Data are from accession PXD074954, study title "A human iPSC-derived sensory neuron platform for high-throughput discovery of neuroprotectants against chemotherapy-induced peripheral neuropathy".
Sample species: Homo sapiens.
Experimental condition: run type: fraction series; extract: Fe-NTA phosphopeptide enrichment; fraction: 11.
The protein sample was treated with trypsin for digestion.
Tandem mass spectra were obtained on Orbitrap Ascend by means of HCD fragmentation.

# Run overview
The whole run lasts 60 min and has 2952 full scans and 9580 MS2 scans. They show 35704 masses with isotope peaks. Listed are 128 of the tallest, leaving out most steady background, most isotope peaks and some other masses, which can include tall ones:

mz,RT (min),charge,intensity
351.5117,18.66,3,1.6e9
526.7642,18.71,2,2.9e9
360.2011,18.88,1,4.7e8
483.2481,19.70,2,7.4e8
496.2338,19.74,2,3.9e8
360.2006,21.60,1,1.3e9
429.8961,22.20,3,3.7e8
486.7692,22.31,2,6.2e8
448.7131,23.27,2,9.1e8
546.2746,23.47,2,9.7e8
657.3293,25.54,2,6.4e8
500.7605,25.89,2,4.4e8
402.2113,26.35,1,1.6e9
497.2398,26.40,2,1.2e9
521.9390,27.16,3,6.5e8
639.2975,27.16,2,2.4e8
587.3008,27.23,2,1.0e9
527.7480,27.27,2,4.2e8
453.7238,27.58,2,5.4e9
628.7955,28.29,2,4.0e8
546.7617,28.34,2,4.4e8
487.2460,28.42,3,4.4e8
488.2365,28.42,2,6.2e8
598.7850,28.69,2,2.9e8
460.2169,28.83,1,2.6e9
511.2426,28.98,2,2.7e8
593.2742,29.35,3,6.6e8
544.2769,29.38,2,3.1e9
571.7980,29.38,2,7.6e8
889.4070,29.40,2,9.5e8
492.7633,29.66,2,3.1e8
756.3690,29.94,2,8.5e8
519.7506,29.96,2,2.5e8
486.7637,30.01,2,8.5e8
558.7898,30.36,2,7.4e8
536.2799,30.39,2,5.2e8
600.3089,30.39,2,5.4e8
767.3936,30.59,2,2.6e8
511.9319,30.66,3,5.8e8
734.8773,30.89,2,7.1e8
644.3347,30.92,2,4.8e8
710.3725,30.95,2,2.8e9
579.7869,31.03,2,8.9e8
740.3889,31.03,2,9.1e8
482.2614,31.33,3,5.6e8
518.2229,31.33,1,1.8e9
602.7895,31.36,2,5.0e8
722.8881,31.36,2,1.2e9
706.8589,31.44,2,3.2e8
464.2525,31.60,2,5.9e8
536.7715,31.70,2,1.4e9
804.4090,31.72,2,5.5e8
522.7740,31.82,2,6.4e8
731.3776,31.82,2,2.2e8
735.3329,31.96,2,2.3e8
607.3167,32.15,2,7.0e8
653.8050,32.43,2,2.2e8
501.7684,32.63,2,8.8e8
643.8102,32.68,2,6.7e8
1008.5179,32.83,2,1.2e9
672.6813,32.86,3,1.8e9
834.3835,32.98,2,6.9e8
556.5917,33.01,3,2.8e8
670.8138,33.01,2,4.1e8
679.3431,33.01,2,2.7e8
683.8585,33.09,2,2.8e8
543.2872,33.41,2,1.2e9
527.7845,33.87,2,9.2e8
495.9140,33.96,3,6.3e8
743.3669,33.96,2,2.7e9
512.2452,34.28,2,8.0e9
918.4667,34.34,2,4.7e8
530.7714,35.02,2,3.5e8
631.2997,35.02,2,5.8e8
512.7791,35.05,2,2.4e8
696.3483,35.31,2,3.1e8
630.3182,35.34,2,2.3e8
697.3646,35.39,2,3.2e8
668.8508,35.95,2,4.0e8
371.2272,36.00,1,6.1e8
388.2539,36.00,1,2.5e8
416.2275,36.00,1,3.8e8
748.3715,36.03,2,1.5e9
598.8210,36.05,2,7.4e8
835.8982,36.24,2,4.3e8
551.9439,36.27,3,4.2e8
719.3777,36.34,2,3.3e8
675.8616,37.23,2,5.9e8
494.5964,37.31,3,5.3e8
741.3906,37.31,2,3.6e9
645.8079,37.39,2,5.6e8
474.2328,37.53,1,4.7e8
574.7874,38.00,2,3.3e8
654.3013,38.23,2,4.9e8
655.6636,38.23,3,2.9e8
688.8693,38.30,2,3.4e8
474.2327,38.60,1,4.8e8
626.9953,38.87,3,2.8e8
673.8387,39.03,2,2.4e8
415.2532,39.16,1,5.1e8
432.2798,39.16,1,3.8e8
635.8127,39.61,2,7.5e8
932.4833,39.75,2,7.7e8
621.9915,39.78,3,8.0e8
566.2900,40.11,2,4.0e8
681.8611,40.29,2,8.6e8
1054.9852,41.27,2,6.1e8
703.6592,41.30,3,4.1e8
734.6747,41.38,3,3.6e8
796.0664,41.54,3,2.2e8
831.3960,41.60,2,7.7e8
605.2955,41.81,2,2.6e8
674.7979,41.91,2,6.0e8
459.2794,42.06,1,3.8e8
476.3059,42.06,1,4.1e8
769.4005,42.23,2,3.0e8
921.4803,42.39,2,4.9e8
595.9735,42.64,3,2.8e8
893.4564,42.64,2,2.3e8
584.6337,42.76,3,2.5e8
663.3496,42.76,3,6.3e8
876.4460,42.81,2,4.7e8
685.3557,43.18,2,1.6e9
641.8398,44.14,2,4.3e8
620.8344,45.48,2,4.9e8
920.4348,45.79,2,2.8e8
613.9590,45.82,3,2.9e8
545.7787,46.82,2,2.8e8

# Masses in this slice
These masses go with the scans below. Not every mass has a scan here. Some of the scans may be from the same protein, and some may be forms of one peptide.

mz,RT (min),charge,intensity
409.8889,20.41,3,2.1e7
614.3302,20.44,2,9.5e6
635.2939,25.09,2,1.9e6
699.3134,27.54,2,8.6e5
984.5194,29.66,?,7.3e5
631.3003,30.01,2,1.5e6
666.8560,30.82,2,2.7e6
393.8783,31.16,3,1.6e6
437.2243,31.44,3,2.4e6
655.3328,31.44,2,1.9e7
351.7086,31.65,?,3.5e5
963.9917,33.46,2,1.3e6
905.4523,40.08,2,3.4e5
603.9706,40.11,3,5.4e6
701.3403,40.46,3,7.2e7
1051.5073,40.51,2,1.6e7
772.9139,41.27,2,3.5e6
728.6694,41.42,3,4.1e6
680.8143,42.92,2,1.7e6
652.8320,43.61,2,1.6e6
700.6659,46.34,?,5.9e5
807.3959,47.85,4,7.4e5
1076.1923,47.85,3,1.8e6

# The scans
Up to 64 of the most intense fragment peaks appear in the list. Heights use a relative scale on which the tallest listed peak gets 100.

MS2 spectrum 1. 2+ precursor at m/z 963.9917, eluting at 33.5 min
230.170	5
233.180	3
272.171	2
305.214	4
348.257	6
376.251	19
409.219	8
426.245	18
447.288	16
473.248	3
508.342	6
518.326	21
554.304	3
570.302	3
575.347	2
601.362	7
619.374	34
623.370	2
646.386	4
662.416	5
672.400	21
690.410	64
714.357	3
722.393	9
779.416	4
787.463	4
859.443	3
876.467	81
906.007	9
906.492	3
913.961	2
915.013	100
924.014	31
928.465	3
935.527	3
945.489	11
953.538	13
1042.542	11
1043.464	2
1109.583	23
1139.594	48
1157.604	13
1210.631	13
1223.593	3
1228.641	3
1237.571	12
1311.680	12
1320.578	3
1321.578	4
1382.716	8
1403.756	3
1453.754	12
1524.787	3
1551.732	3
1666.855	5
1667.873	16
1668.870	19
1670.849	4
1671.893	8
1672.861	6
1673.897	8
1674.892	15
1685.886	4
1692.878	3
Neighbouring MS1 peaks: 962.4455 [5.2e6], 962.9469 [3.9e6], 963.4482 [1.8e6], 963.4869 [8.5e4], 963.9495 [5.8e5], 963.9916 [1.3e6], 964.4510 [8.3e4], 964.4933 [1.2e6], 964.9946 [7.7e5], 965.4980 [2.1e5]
Assigned peaks: {"272.171": "y2", "426.245": "y4", "554.304": "y5", "722.393": "y7", "779.416": "y8", "876.467": "y9", "1043.464": "y10", "1237.571": "y12", "1551.732": "y16", "376.251": "b1", "447.288": "b2", "518.326": "b3", "619.374": "b4", "690.410": "b5", "787.463": "b6", "409.219": "y4-NH3", "859.443": "y9-NH3", "945.489": "y10-H3PO4", "473.248": "y10-H3PO4²⁺", "1042.542": "y11-H3PO4", "1139.594": "y12-H3PO4", "570.302": "y12-H3PO4²⁺", "1210.631": "y13-H3PO4", "1311.680": "y14-H3PO4", "1382.716": "y15-H3PO4", "1453.754": "y16-H3PO4", "601.362": "b4-H2O", "672.400": "b5-H2O", "953.538": "b8-H3PO4", "1403.756": "b13-H3PO4", "348.257": "a1", "662.416": "a5", "305.214": "whole tag"}
Top hit: (tmtpro)-AAATAPPS(ph)PGPAQPGPR (prob. 0.99)
Protein: Sterile alpha motif domain-containing protein 1 (SAMD1, Q6SPF0)

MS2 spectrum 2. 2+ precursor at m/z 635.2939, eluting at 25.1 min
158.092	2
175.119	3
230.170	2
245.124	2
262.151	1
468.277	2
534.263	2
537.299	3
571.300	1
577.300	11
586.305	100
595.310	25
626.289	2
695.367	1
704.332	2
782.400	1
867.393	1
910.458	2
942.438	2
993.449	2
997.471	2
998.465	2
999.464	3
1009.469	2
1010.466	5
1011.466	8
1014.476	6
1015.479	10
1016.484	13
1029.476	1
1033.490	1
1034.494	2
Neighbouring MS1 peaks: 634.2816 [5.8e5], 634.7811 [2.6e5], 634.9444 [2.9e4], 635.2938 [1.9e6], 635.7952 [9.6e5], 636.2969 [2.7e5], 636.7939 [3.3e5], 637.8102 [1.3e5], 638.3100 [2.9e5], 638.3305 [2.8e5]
Assigned peaks: {"175.119": "y1", "262.151": "y2", "534.263": "y5", "468.277": "b1", "158.092": "y1-NH3", "245.124": "y2-NH3", "704.332": "y7-H3PO4", "537.299": "b2-H3PO4", "695.367": "b4-H3PO4", "782.400": "b5-H3PO4", "910.458": "b6-H3PO4", "586.305": "precursor-H3PO4²⁺", "626.289": "precursor-H2O²⁺"}
Top hit: (tmtpro)-YS(ph)TGSQSR (prob. 0.80); else (tmtpro)-YST(ph)GSQSR (prob. 0.15)
Protein: Adhesion G protein-coupled receptor L3 (ADGRL3, Q9HAR2)

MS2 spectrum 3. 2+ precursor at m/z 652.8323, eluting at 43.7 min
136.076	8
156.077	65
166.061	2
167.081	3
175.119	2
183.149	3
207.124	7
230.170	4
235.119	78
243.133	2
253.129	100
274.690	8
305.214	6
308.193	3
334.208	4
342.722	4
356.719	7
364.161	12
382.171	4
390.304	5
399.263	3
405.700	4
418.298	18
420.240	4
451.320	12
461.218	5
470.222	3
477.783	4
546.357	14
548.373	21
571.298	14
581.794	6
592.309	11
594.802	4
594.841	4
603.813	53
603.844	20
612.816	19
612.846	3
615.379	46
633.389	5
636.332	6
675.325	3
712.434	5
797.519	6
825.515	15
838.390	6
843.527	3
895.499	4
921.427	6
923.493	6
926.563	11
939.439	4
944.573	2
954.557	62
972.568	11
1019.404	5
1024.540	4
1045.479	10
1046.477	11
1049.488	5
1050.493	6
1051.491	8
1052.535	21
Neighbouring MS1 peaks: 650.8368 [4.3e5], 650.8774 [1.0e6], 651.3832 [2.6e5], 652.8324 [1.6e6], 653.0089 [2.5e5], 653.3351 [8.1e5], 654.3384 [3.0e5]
Assigned peaks: {"156.077": "y1", "253.129": "y2", "382.171": "y3", "592.309": "y5", "418.298": "b1", "546.357": "b2", "923.493": "b5", "1052.535": "b6", "235.119": "y2-H2O", "364.161": "y3-H2O", "615.379": "b3-H3PO4", "712.434": "b4-H3PO4", "825.515": "b5-H3PO4", "954.557": "b6-H3PO4", "390.304": "a1", "895.499": "a5", "1024.540": "a6", "603.844": "precursor-H3PO4²⁺", "243.133": "internal LE", "305.214": "whole tag"}
Top hit: (tmtpro)-LQS(ph)PLEPH (prob. 0.99)
Protein: Ral guanine nucleotide dissociation stimulator-like 2 (RGL2, O15211)

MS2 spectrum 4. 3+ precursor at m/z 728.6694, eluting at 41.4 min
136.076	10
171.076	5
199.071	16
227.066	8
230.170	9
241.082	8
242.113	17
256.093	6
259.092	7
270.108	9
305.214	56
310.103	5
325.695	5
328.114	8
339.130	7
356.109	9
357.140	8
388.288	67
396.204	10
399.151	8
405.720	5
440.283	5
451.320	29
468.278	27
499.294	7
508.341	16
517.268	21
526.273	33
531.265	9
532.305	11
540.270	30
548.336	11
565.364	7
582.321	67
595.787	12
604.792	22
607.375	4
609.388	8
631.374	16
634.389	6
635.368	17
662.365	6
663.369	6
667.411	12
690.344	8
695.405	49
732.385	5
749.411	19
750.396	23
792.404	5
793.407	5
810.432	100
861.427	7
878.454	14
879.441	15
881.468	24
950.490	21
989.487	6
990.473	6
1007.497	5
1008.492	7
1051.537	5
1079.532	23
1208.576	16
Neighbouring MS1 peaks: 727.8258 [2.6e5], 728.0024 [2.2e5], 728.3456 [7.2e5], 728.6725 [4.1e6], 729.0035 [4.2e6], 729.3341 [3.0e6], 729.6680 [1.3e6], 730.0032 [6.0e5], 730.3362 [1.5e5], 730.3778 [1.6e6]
Assigned peaks: {"451.320": "y1", "508.341": "y2", "609.388": "y3", "499.294": "b2", "396.204": "b4²⁺", "136.076": "immonium Y", "305.214": "whole tag"}
Top hit: (tmtpro)-GHYEVTGS(ph)DDETGK(tmtpro) picked at isotope +1 (prob. 0.20); else (tmtpro)-GHYEVT(ph)GSDDETGK(tmtpro) picked at isotope +1 (prob. 0.20); else (tmtpro)-GHY(ph)EVTGSDDETGK(tmtpro) picked at isotope +1 (prob. 0.05)
Protein: Neuroblast differentiation-associated protein AHNAK (AHNAK, Q09666), if the peptide is right

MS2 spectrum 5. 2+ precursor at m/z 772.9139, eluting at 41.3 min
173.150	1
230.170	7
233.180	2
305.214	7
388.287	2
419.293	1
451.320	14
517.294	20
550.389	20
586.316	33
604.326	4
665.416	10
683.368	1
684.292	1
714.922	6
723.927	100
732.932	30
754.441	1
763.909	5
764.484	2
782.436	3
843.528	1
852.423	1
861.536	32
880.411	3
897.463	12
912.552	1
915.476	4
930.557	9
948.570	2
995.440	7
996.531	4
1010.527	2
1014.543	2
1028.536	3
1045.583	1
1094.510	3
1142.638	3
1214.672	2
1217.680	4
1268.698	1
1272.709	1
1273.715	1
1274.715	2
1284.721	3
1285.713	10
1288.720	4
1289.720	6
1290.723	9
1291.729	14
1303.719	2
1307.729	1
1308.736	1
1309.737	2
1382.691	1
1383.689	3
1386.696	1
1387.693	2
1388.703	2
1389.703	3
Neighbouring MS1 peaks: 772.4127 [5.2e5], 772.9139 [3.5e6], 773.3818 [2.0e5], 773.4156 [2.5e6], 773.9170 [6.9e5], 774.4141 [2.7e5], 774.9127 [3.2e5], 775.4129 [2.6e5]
Assigned peaks: {"451.320": "y1", "550.389": "y2", "665.416": "y3", "764.484": "y4", "861.536": "y5", "1028.536": "y6", "517.294": "b2", "684.292": "b3", "880.411": "b5", "995.440": "b6", "1094.510": "b7", "843.528": "y5-H2O", "930.557": "y6-H3PO4", "1010.527": "y6-H2O", "1045.583": "y7-H3PO4", "586.316": "b3-H3PO4", "683.368": "b4-H3PO4", "782.436": "b5-H3PO4", "897.463": "b6-H3PO4", "996.531": "b7-H3PO4", "852.423": "a5", "723.927": "precursor-H3PO4²⁺", "763.909": "precursor-H2O²⁺", "305.214": "whole tag"}
Top hit: (tmtpro)-PDS(ph)PVDVK(tmtpro) (prob. 0.99)
Protein: Protein CBFA2T1 (RUNX1T1, Q06455)

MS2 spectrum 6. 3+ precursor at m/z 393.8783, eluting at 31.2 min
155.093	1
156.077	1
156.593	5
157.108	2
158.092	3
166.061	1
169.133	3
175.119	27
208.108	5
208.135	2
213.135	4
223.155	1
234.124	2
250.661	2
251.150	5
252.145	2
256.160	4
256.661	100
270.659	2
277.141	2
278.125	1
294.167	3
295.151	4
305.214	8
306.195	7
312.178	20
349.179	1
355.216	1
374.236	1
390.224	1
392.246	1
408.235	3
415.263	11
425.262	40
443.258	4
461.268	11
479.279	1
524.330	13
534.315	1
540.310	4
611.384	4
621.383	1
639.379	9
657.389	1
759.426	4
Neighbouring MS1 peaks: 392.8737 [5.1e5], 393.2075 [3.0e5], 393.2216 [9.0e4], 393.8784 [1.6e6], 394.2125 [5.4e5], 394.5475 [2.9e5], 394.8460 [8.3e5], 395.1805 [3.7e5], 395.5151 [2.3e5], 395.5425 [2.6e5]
Assigned peaks: {"175.119": "y1", "312.178": "y2", "156.593": "y2²⁺", "425.262": "y3", "213.135": "y3²⁺", "524.330": "y4", "621.383": "y5", "392.246": "b1", "157.108": "y1-H2O", "158.092": "y1-NH3", "294.167": "y2-H2O", "295.151": "y2-NH3", "408.235": "y3-NH3", "461.268": "b2-H3PO4", "657.389": "b4-H3PO4", "223.155": "internal LH-CO", "251.150": "internal LH", "305.214": "whole tag"}
Top hit: (tmtpro)-SS(ph)PVLHR (prob. 0.98)
Protein: Drebrin (DBN1, Q16643)

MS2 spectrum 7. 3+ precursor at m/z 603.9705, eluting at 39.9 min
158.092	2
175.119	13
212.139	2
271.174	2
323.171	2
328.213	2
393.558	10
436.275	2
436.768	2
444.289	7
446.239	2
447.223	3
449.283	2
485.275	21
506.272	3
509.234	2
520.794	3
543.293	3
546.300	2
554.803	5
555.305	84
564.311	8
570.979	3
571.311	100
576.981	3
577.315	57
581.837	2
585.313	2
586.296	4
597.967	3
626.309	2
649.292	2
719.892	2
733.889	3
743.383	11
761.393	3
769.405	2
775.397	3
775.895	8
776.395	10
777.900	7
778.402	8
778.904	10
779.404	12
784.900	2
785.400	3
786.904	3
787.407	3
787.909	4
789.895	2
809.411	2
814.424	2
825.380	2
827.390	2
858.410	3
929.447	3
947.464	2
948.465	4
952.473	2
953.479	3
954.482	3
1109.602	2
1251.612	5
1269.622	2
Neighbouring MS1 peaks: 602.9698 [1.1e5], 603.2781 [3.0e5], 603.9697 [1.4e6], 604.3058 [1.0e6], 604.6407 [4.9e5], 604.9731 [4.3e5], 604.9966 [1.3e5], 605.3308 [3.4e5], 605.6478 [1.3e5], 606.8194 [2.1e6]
Assigned peaks: {"175.119": "y1", "506.272": "y4", "328.213": "b3²⁺", "485.275": "b6²⁺", "520.794": "b7²⁺", "158.092": "y1-NH3", "586.296": "y5-NH3", "743.383": "y7-H3PO4", "858.410": "y8-H3PO4", "929.447": "y9-H3PO4", "1251.612": "y12-H3PO4", "626.309": "y12-H3PO4²⁺", "271.174": "b2-NH3²⁺", "1109.602": "b8-H3PO4", "555.305": "b8-H3PO4²⁺", "733.889": "b11-H3PO4²⁺", "769.405": "b12-H3PO4²⁺", "571.311": "precursor-H3PO4³⁺", "597.967": "precursor-H2O³⁺", "323.171": "internal PPQ", "509.234": "internal PPQAD"}
Top hit: (tmtpro)-RPPQADAS(ph)PPYAR (prob. 0.99)
Protein: Zinc finger protein 219 (ZNF219, Q9P2Y4)

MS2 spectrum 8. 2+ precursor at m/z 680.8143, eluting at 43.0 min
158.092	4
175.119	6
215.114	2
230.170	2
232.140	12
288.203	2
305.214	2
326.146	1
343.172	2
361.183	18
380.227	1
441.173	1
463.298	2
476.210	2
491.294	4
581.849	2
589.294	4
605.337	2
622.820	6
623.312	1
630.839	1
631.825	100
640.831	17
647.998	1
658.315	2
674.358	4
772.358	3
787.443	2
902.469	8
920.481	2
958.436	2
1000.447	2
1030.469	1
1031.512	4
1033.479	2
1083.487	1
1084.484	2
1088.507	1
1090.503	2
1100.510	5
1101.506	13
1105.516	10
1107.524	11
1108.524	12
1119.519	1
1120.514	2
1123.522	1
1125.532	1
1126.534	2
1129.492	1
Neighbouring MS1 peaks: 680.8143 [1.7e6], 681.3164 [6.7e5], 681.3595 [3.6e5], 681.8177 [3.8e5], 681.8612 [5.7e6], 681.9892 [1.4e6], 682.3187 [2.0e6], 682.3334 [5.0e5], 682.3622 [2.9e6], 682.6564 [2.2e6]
Assigned peaks: {"175.119": "y1", "232.140": "y2", "361.183": "y3", "476.210": "y4", "589.294": "y5", "491.294": "b1", "605.337": "b2", "1000.447": "b5", "1129.492": "b6", "158.092": "y1-NH3", "215.114": "y2-NH3", "343.172": "y3-H2O", "658.315": "y6-H3PO4", "772.358": "y7-H3PO4", "674.358": "b3-H3PO4", "787.443": "b4-H3PO4", "902.469": "b5-H3PO4", "1031.512": "b6-H3PO4", "463.298": "a1", "631.825": "precursor-H3PO4²⁺", "305.214": "whole tag"}
Top hit: (tmtpro)-WNS(ph)LDEGR (prob. 0.99)
Protein: Roquin-2 (RC3H2, Q9HBD1)

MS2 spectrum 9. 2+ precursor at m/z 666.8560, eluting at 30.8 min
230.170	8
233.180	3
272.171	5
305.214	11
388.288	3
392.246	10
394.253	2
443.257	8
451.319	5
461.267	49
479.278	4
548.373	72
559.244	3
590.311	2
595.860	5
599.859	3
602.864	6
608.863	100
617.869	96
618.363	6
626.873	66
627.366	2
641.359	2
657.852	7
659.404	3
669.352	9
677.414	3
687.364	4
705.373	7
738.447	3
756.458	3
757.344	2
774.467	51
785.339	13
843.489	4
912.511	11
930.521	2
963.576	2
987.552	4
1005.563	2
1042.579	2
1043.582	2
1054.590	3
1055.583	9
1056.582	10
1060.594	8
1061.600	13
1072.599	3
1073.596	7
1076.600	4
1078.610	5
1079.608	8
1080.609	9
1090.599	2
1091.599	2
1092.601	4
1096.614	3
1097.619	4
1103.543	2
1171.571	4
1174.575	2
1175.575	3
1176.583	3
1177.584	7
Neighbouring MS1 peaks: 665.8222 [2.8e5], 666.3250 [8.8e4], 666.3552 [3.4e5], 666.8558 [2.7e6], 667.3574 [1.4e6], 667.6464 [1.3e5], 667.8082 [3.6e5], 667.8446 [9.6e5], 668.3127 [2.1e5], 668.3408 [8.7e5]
Assigned peaks: no assignments
Top hit: unidentified

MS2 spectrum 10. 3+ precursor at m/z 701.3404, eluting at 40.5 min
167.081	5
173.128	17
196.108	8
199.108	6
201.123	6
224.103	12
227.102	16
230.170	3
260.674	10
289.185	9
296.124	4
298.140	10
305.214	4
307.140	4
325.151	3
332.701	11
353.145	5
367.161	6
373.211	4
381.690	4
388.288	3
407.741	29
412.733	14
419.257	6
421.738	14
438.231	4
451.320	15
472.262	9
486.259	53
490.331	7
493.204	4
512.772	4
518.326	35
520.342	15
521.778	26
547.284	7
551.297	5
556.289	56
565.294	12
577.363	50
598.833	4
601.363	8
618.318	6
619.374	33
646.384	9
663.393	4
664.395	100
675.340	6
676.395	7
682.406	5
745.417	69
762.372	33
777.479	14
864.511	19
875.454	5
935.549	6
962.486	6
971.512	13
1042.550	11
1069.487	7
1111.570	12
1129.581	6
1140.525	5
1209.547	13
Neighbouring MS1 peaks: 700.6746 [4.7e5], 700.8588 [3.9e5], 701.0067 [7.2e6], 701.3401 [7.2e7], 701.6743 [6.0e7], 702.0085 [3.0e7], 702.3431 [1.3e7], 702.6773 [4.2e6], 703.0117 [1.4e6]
Assigned peaks: {"451.320": "y1", "618.318": "y2", "675.340": "y3", "762.372": "y4", "381.690": "y4²⁺", "875.454": "y5", "438.231": "y5²⁺", "962.486": "y6", "419.257": "b2", "518.326": "b3", "619.374": "b4", "676.395": "b5", "1069.487": "b8", "1140.525": "b9", "520.342": "y2-H3PO4", "260.674": "y2-H3PO4²⁺", "577.363": "y3-H3PO4", "289.185": "y3-H3PO4²⁺", "664.395": "y4-H3PO4", "332.701": "y4-H3PO4²⁺", "777.479": "y5-H3PO4", "864.511": "y6-H3PO4", "935.549": "y7-H3PO4", "601.363": "b4-H2O", "745.417": "b6-H3PO4", "971.512": "b8-H3PO4", "1042.550": "b9-H3PO4", "1129.581": "b10-H3PO4", "1209.547": "b10-H2O", "490.331": "a3", "173.128": "internal VT-CO", "199.108": "internal PE-CO", "201.123": "internal VT", "227.102": "internal PE", "298.140": "internal PEA", "305.214": "whole tag"}
Top hit: (tmtpro)-GGVTGS(ph)PEASISGS(ph)K(tmtpro) (prob. 0.99)
Protein: Neuroblast differentiation-associated protein AHNAK (AHNAK, Q09666)

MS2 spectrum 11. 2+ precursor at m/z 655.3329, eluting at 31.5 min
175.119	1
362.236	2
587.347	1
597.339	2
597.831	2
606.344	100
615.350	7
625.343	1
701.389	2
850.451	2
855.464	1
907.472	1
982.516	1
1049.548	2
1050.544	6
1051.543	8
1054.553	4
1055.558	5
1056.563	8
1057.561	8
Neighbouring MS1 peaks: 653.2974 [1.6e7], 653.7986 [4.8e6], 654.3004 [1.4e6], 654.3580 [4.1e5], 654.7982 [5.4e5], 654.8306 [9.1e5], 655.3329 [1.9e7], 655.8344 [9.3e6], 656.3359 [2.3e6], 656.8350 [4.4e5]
Assigned peaks: {"175.119": "y1", "362.236": "b1", "587.347": "b3", "701.389": "b5", "855.464": "b7", "625.343": "y7-H3PO4", "850.451": "y9-H3PO4", "606.344": "precursor-H3PO4²⁺"}
Top hit: (tmtpro)-GPQGGPGLS(ph)R (prob. 0.99)
Protein: Proline-rich transmembrane protein 3 (PRRT3, Q5FWE3)

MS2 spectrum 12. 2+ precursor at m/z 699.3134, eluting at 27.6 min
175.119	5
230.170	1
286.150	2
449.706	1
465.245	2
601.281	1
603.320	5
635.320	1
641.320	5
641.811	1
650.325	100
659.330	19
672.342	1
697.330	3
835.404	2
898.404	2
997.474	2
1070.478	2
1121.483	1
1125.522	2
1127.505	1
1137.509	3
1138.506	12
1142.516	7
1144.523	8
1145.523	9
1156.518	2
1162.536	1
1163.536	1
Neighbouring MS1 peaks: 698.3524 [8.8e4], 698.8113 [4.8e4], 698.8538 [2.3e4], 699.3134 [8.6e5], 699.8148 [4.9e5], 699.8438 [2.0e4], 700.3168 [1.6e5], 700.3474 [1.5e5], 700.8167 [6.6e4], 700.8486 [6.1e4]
Assigned peaks: {"175.119": "y1", "603.320": "y6", "465.245": "b1", "286.150": "y2-NH3", "672.342": "y7-H3PO4", "835.404": "y8-H3PO4", "697.330": "b3-H3PO4", "898.404": "b6-H3PO4", "997.474": "b7-H3PO4", "1125.522": "b8-H3PO4", "650.325": "precursor-H3PO4²⁺"}
Top hit: (tmtpro)-C(cam)YS(ph)GGSVQR (prob. 0.98)
Protein: Protein FAM53B (FAM53B, Q14153)

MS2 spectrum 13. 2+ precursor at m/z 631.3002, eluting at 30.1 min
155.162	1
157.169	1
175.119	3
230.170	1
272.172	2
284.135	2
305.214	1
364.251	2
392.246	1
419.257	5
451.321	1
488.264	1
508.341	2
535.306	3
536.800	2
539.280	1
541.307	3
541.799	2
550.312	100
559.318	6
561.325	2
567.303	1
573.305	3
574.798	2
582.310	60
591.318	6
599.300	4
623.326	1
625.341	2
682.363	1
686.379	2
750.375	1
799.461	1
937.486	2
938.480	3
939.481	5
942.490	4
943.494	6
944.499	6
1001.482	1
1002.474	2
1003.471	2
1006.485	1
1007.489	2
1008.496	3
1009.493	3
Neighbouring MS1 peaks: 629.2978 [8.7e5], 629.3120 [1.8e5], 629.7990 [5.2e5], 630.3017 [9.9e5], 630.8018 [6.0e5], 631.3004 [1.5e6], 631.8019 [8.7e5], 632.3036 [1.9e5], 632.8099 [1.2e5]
Assigned peaks: {"175.119": "y1", "392.246": "b1", "539.280": "b2", "750.375": "b4", "625.341": "y6-H3PO4", "686.379": "b4-CH4SO", "799.461": "b5-CH4SO", "364.251": "a1", "582.310": "precursor-H3PO4²⁺", "599.300": "precursor-CH4SO²⁺", "305.214": "whole tag"}
Top hit: (tmtpro)-SM(ox)PNLGS(ph)R (prob. 0.98)
Protein: Adhesion G protein-coupled receptor L3 (ADGRL3, Q9HAR2)

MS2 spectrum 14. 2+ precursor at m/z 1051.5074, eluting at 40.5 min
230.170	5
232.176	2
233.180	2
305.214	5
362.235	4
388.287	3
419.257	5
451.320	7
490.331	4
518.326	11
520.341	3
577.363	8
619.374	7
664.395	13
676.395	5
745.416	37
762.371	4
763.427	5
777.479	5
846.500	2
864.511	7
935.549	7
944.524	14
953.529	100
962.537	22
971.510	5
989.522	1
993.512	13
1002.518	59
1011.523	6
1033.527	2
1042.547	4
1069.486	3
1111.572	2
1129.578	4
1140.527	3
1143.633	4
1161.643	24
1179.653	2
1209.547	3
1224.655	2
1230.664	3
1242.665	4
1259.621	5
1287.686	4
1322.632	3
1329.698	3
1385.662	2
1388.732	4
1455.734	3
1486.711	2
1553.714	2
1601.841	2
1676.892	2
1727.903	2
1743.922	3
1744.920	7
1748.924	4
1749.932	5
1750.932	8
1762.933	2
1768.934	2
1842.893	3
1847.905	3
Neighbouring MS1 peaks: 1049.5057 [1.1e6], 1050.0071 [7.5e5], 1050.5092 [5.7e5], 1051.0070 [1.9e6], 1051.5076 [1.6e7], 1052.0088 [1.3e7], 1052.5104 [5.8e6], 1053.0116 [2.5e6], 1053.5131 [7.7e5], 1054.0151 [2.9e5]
The same neutral mass as scan 10, in a different charge state and at about the same time. The peaks in common include that scan's b2, b3, b4, b5, b8, b9, y1 and y4.
Assigned peaks: {"451.320": "y1", "762.371": "y4", "1033.527": "y7", "1259.621": "y9", "362.235": "b1", "419.257": "b2", "518.326": "b3", "619.374": "b4", "676.395": "b5", "1069.486": "b8", "1140.527": "b9", "520.341": "y2-H3PO4", "577.363": "y3-H3PO4", "664.395": "y4-H3PO4", "777.479": "y5-H3PO4", "864.511": "y6-H3PO4", "935.549": "y7-H3PO4", "1161.643": "y9-H3PO4", "1385.662": "y11-H3PO4", "1486.711": "y12-H3PO4", "745.416": "b6-H3PO4", "971.510": "b8-H3PO4", "1042.547": "b9-H3PO4", "1129.578": "b10-H3PO4", "1209.547": "b10-H2O", "1242.665": "b11-H3PO4", "1322.632": "b11-H2O", "1329.698": "b12-H3PO4", "1553.714": "b14-H3PO4", "490.331": "a3", "1002.518": "precursor-H3PO4²⁺", "305.214": "whole tag"}
Top hit: (tmtpro)-GGVTGS(ph)PEASISGS(ph)K(tmtpro) (prob. 0.99)
Protein: Neuroblast differentiation-associated protein AHNAK (AHNAK, Q09666)

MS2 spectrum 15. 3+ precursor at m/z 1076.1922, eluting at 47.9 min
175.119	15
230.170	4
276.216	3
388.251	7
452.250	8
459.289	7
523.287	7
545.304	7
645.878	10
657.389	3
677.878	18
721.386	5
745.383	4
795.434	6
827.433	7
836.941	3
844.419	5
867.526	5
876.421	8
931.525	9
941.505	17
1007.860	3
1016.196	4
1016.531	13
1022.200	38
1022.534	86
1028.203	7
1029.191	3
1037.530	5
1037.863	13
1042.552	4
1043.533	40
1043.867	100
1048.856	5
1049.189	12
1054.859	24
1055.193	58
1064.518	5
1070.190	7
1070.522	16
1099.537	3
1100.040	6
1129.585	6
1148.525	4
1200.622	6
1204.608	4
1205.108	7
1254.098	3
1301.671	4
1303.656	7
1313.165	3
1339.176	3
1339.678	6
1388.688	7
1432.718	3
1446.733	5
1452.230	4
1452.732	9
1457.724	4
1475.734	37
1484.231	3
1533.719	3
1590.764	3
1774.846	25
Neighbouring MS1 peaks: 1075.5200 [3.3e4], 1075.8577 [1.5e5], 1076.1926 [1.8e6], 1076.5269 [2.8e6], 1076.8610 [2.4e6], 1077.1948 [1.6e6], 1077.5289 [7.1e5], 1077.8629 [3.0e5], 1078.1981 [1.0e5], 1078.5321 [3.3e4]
Assigned peaks: {"175.119": "y1", "545.304": "y4", "745.383": "y6", "941.505": "y8", "1042.552": "y9", "1129.585": "y10", "1200.622": "y11", "1301.671": "y12", "1475.734": "y14", "1590.764": "y15", "1774.846": "y17", "1148.525": "y21²⁺", "452.250": "b1", "523.287": "b2", "721.386": "b4", "931.525": "b6", "1452.732": "b10", "876.421": "b13²⁺", "827.433": "y7-NH3", "1457.724": "y14-H2O", "1099.537": "y21-H3PO4²⁺", "1204.608": "y23-H3PO4²⁺", "1303.656": "y25-H3PO4²⁺", "1339.176": "y26-H3PO4²⁺", "459.289": "b2-CH4SO", "657.389": "b4-CH4SO", "867.526": "b6-CH4SO", "677.878": "b10-H3PO4²⁺", "1043.533": "precursor-H3PO4³⁺", "1054.859": "precursor-CH4SO³⁺", "1070.190": "precursor-H2O³⁺", "1070.522": "precursor-NH3³⁺", "1043.867": "precursor-H3PO4³⁺ iso1", "1055.193": "precursor-CH4SO³⁺ iso1", "1100.040": "y21-H3PO4²⁺ iso1", "1205.108": "y23-H3PO4²⁺ iso1", "1339.678": "y26-H3PO4²⁺ iso1"}
Top hit: (tmtpro)-M(ox)APTPIPTRS(ph)PSDSSTASTPVAEQIER (prob. 0.95); else (tmtpro)-M(ox)APTPIPT(ph)RSPSDSSTASTPVAEQIER (prob. 0.05)
Protein: Drebrin (DBN1, Q16643)

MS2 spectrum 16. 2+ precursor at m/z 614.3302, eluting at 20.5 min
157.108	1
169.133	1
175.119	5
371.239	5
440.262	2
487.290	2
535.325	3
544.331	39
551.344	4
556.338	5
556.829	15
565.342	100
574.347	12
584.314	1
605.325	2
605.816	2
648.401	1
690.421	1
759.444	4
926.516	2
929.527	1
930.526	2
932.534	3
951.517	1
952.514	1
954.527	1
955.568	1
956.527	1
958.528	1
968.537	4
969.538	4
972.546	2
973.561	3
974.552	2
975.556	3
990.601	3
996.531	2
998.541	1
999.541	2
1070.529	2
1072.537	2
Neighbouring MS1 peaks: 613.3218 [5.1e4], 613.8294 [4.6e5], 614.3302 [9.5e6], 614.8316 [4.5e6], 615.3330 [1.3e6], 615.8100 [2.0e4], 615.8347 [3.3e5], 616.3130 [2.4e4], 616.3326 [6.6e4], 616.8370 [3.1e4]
Assigned peaks: {"175.119": "y1", "371.239": "y3", "690.421": "b3", "157.108": "y1-H2O", "440.262": "y4-H3PO4", "759.444": "b4-H3PO4", "955.568": "b6-H3PO4", "565.342": "precursor-H3PO4²⁺", "605.325": "precursor-H2O²⁺", "605.816": "precursor-NH3²⁺"}
Top hit: (tmtpro)-TQRS(ph)PVR (prob. 0.85)
Protein: Adenomatous polyposis coli protein 2 (APC2, O95996)

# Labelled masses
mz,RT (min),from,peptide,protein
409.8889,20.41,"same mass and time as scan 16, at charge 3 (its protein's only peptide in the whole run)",(tmtpro)-TQRS(ph)PVR,APC2 (rests on one peptide)
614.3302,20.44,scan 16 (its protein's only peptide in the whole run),(tmtpro)-TQRS(ph)PVR,APC2 (rests on one peptide)
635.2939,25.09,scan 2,(tmtpro)-YS(ph)TGSQSR (site uncertain),ADGRL3
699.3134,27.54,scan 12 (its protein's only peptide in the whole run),(tmtpro)-C(cam)YS(ph)GGSVQR,FAM53B (rests on one peptide)
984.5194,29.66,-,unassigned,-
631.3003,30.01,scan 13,(tmtpro)-SM(ox)PNLGS(ph)R,ADGRL3
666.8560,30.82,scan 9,unassigned,-
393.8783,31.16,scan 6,(tmtpro)-SS(ph)PVLHR,DBN1
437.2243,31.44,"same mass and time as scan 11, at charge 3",(tmtpro)-GPQGGPGLS(ph)R,PRRT3
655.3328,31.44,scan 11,(tmtpro)-GPQGGPGLS(ph)R,PRRT3
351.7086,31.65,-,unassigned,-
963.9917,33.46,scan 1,(tmtpro)-AAATAPPS(ph)PGPAQPGPR,SAMD1
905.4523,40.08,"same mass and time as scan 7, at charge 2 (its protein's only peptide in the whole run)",(tmtpro)-RPPQADAS(ph)PPYAR,ZNF219 (rests on one peptide)
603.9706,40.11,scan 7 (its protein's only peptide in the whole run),(tmtpro)-RPPQADAS(ph)PPYAR,ZNF219 (rests on one peptide)
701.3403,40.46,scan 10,(tmtpro)-GGVTGS(ph)PEASISGS(ph)K(tmtpro),AHNAK
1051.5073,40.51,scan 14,(tmtpro)-GGVTGS(ph)PEASISGS(ph)K(tmtpro),AHNAK
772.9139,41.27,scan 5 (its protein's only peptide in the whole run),(tmtpro)-PDS(ph)PVDVK(tmtpro),RUNX1T1 (rests on one peptide)
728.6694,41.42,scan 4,(tmtpro)-GHYEVTGS(ph)DDETGK(tmtpro) picked at isotope +1 (only a guess),"AHNAK, if the peptide is right"
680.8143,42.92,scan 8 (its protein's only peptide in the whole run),(tmtpro)-WNS(ph)LDEGR,RC3H2 (rests on one peptide)
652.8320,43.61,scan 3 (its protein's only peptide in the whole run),(tmtpro)-LQS(ph)PLEPH,RGL2 (rests on one peptide)
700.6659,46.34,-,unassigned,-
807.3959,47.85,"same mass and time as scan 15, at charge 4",(tmtpro)-M(ox)APTPIPTRS(ph)PSDSSTASTPVAEQIER (site uncertain),DBN1
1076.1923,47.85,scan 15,(tmtpro)-M(ox)APTPIPTRS(ph)PSDSSTASTPVAEQIER (site uncertain),DBN1

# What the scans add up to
- Scans 2 and 13: 2 peptides of Adhesion G protein-coupled receptor L3 (ADGRL3, Q9HAR2). These scans cover residues 1144-1151 and 1395-1402 of its 1447 residues.
- Scans 6 and 15: 2 peptides of Drebrin (DBN1, Q16643). These scans cover residues 141-147 and 328-354 of its 649 residues.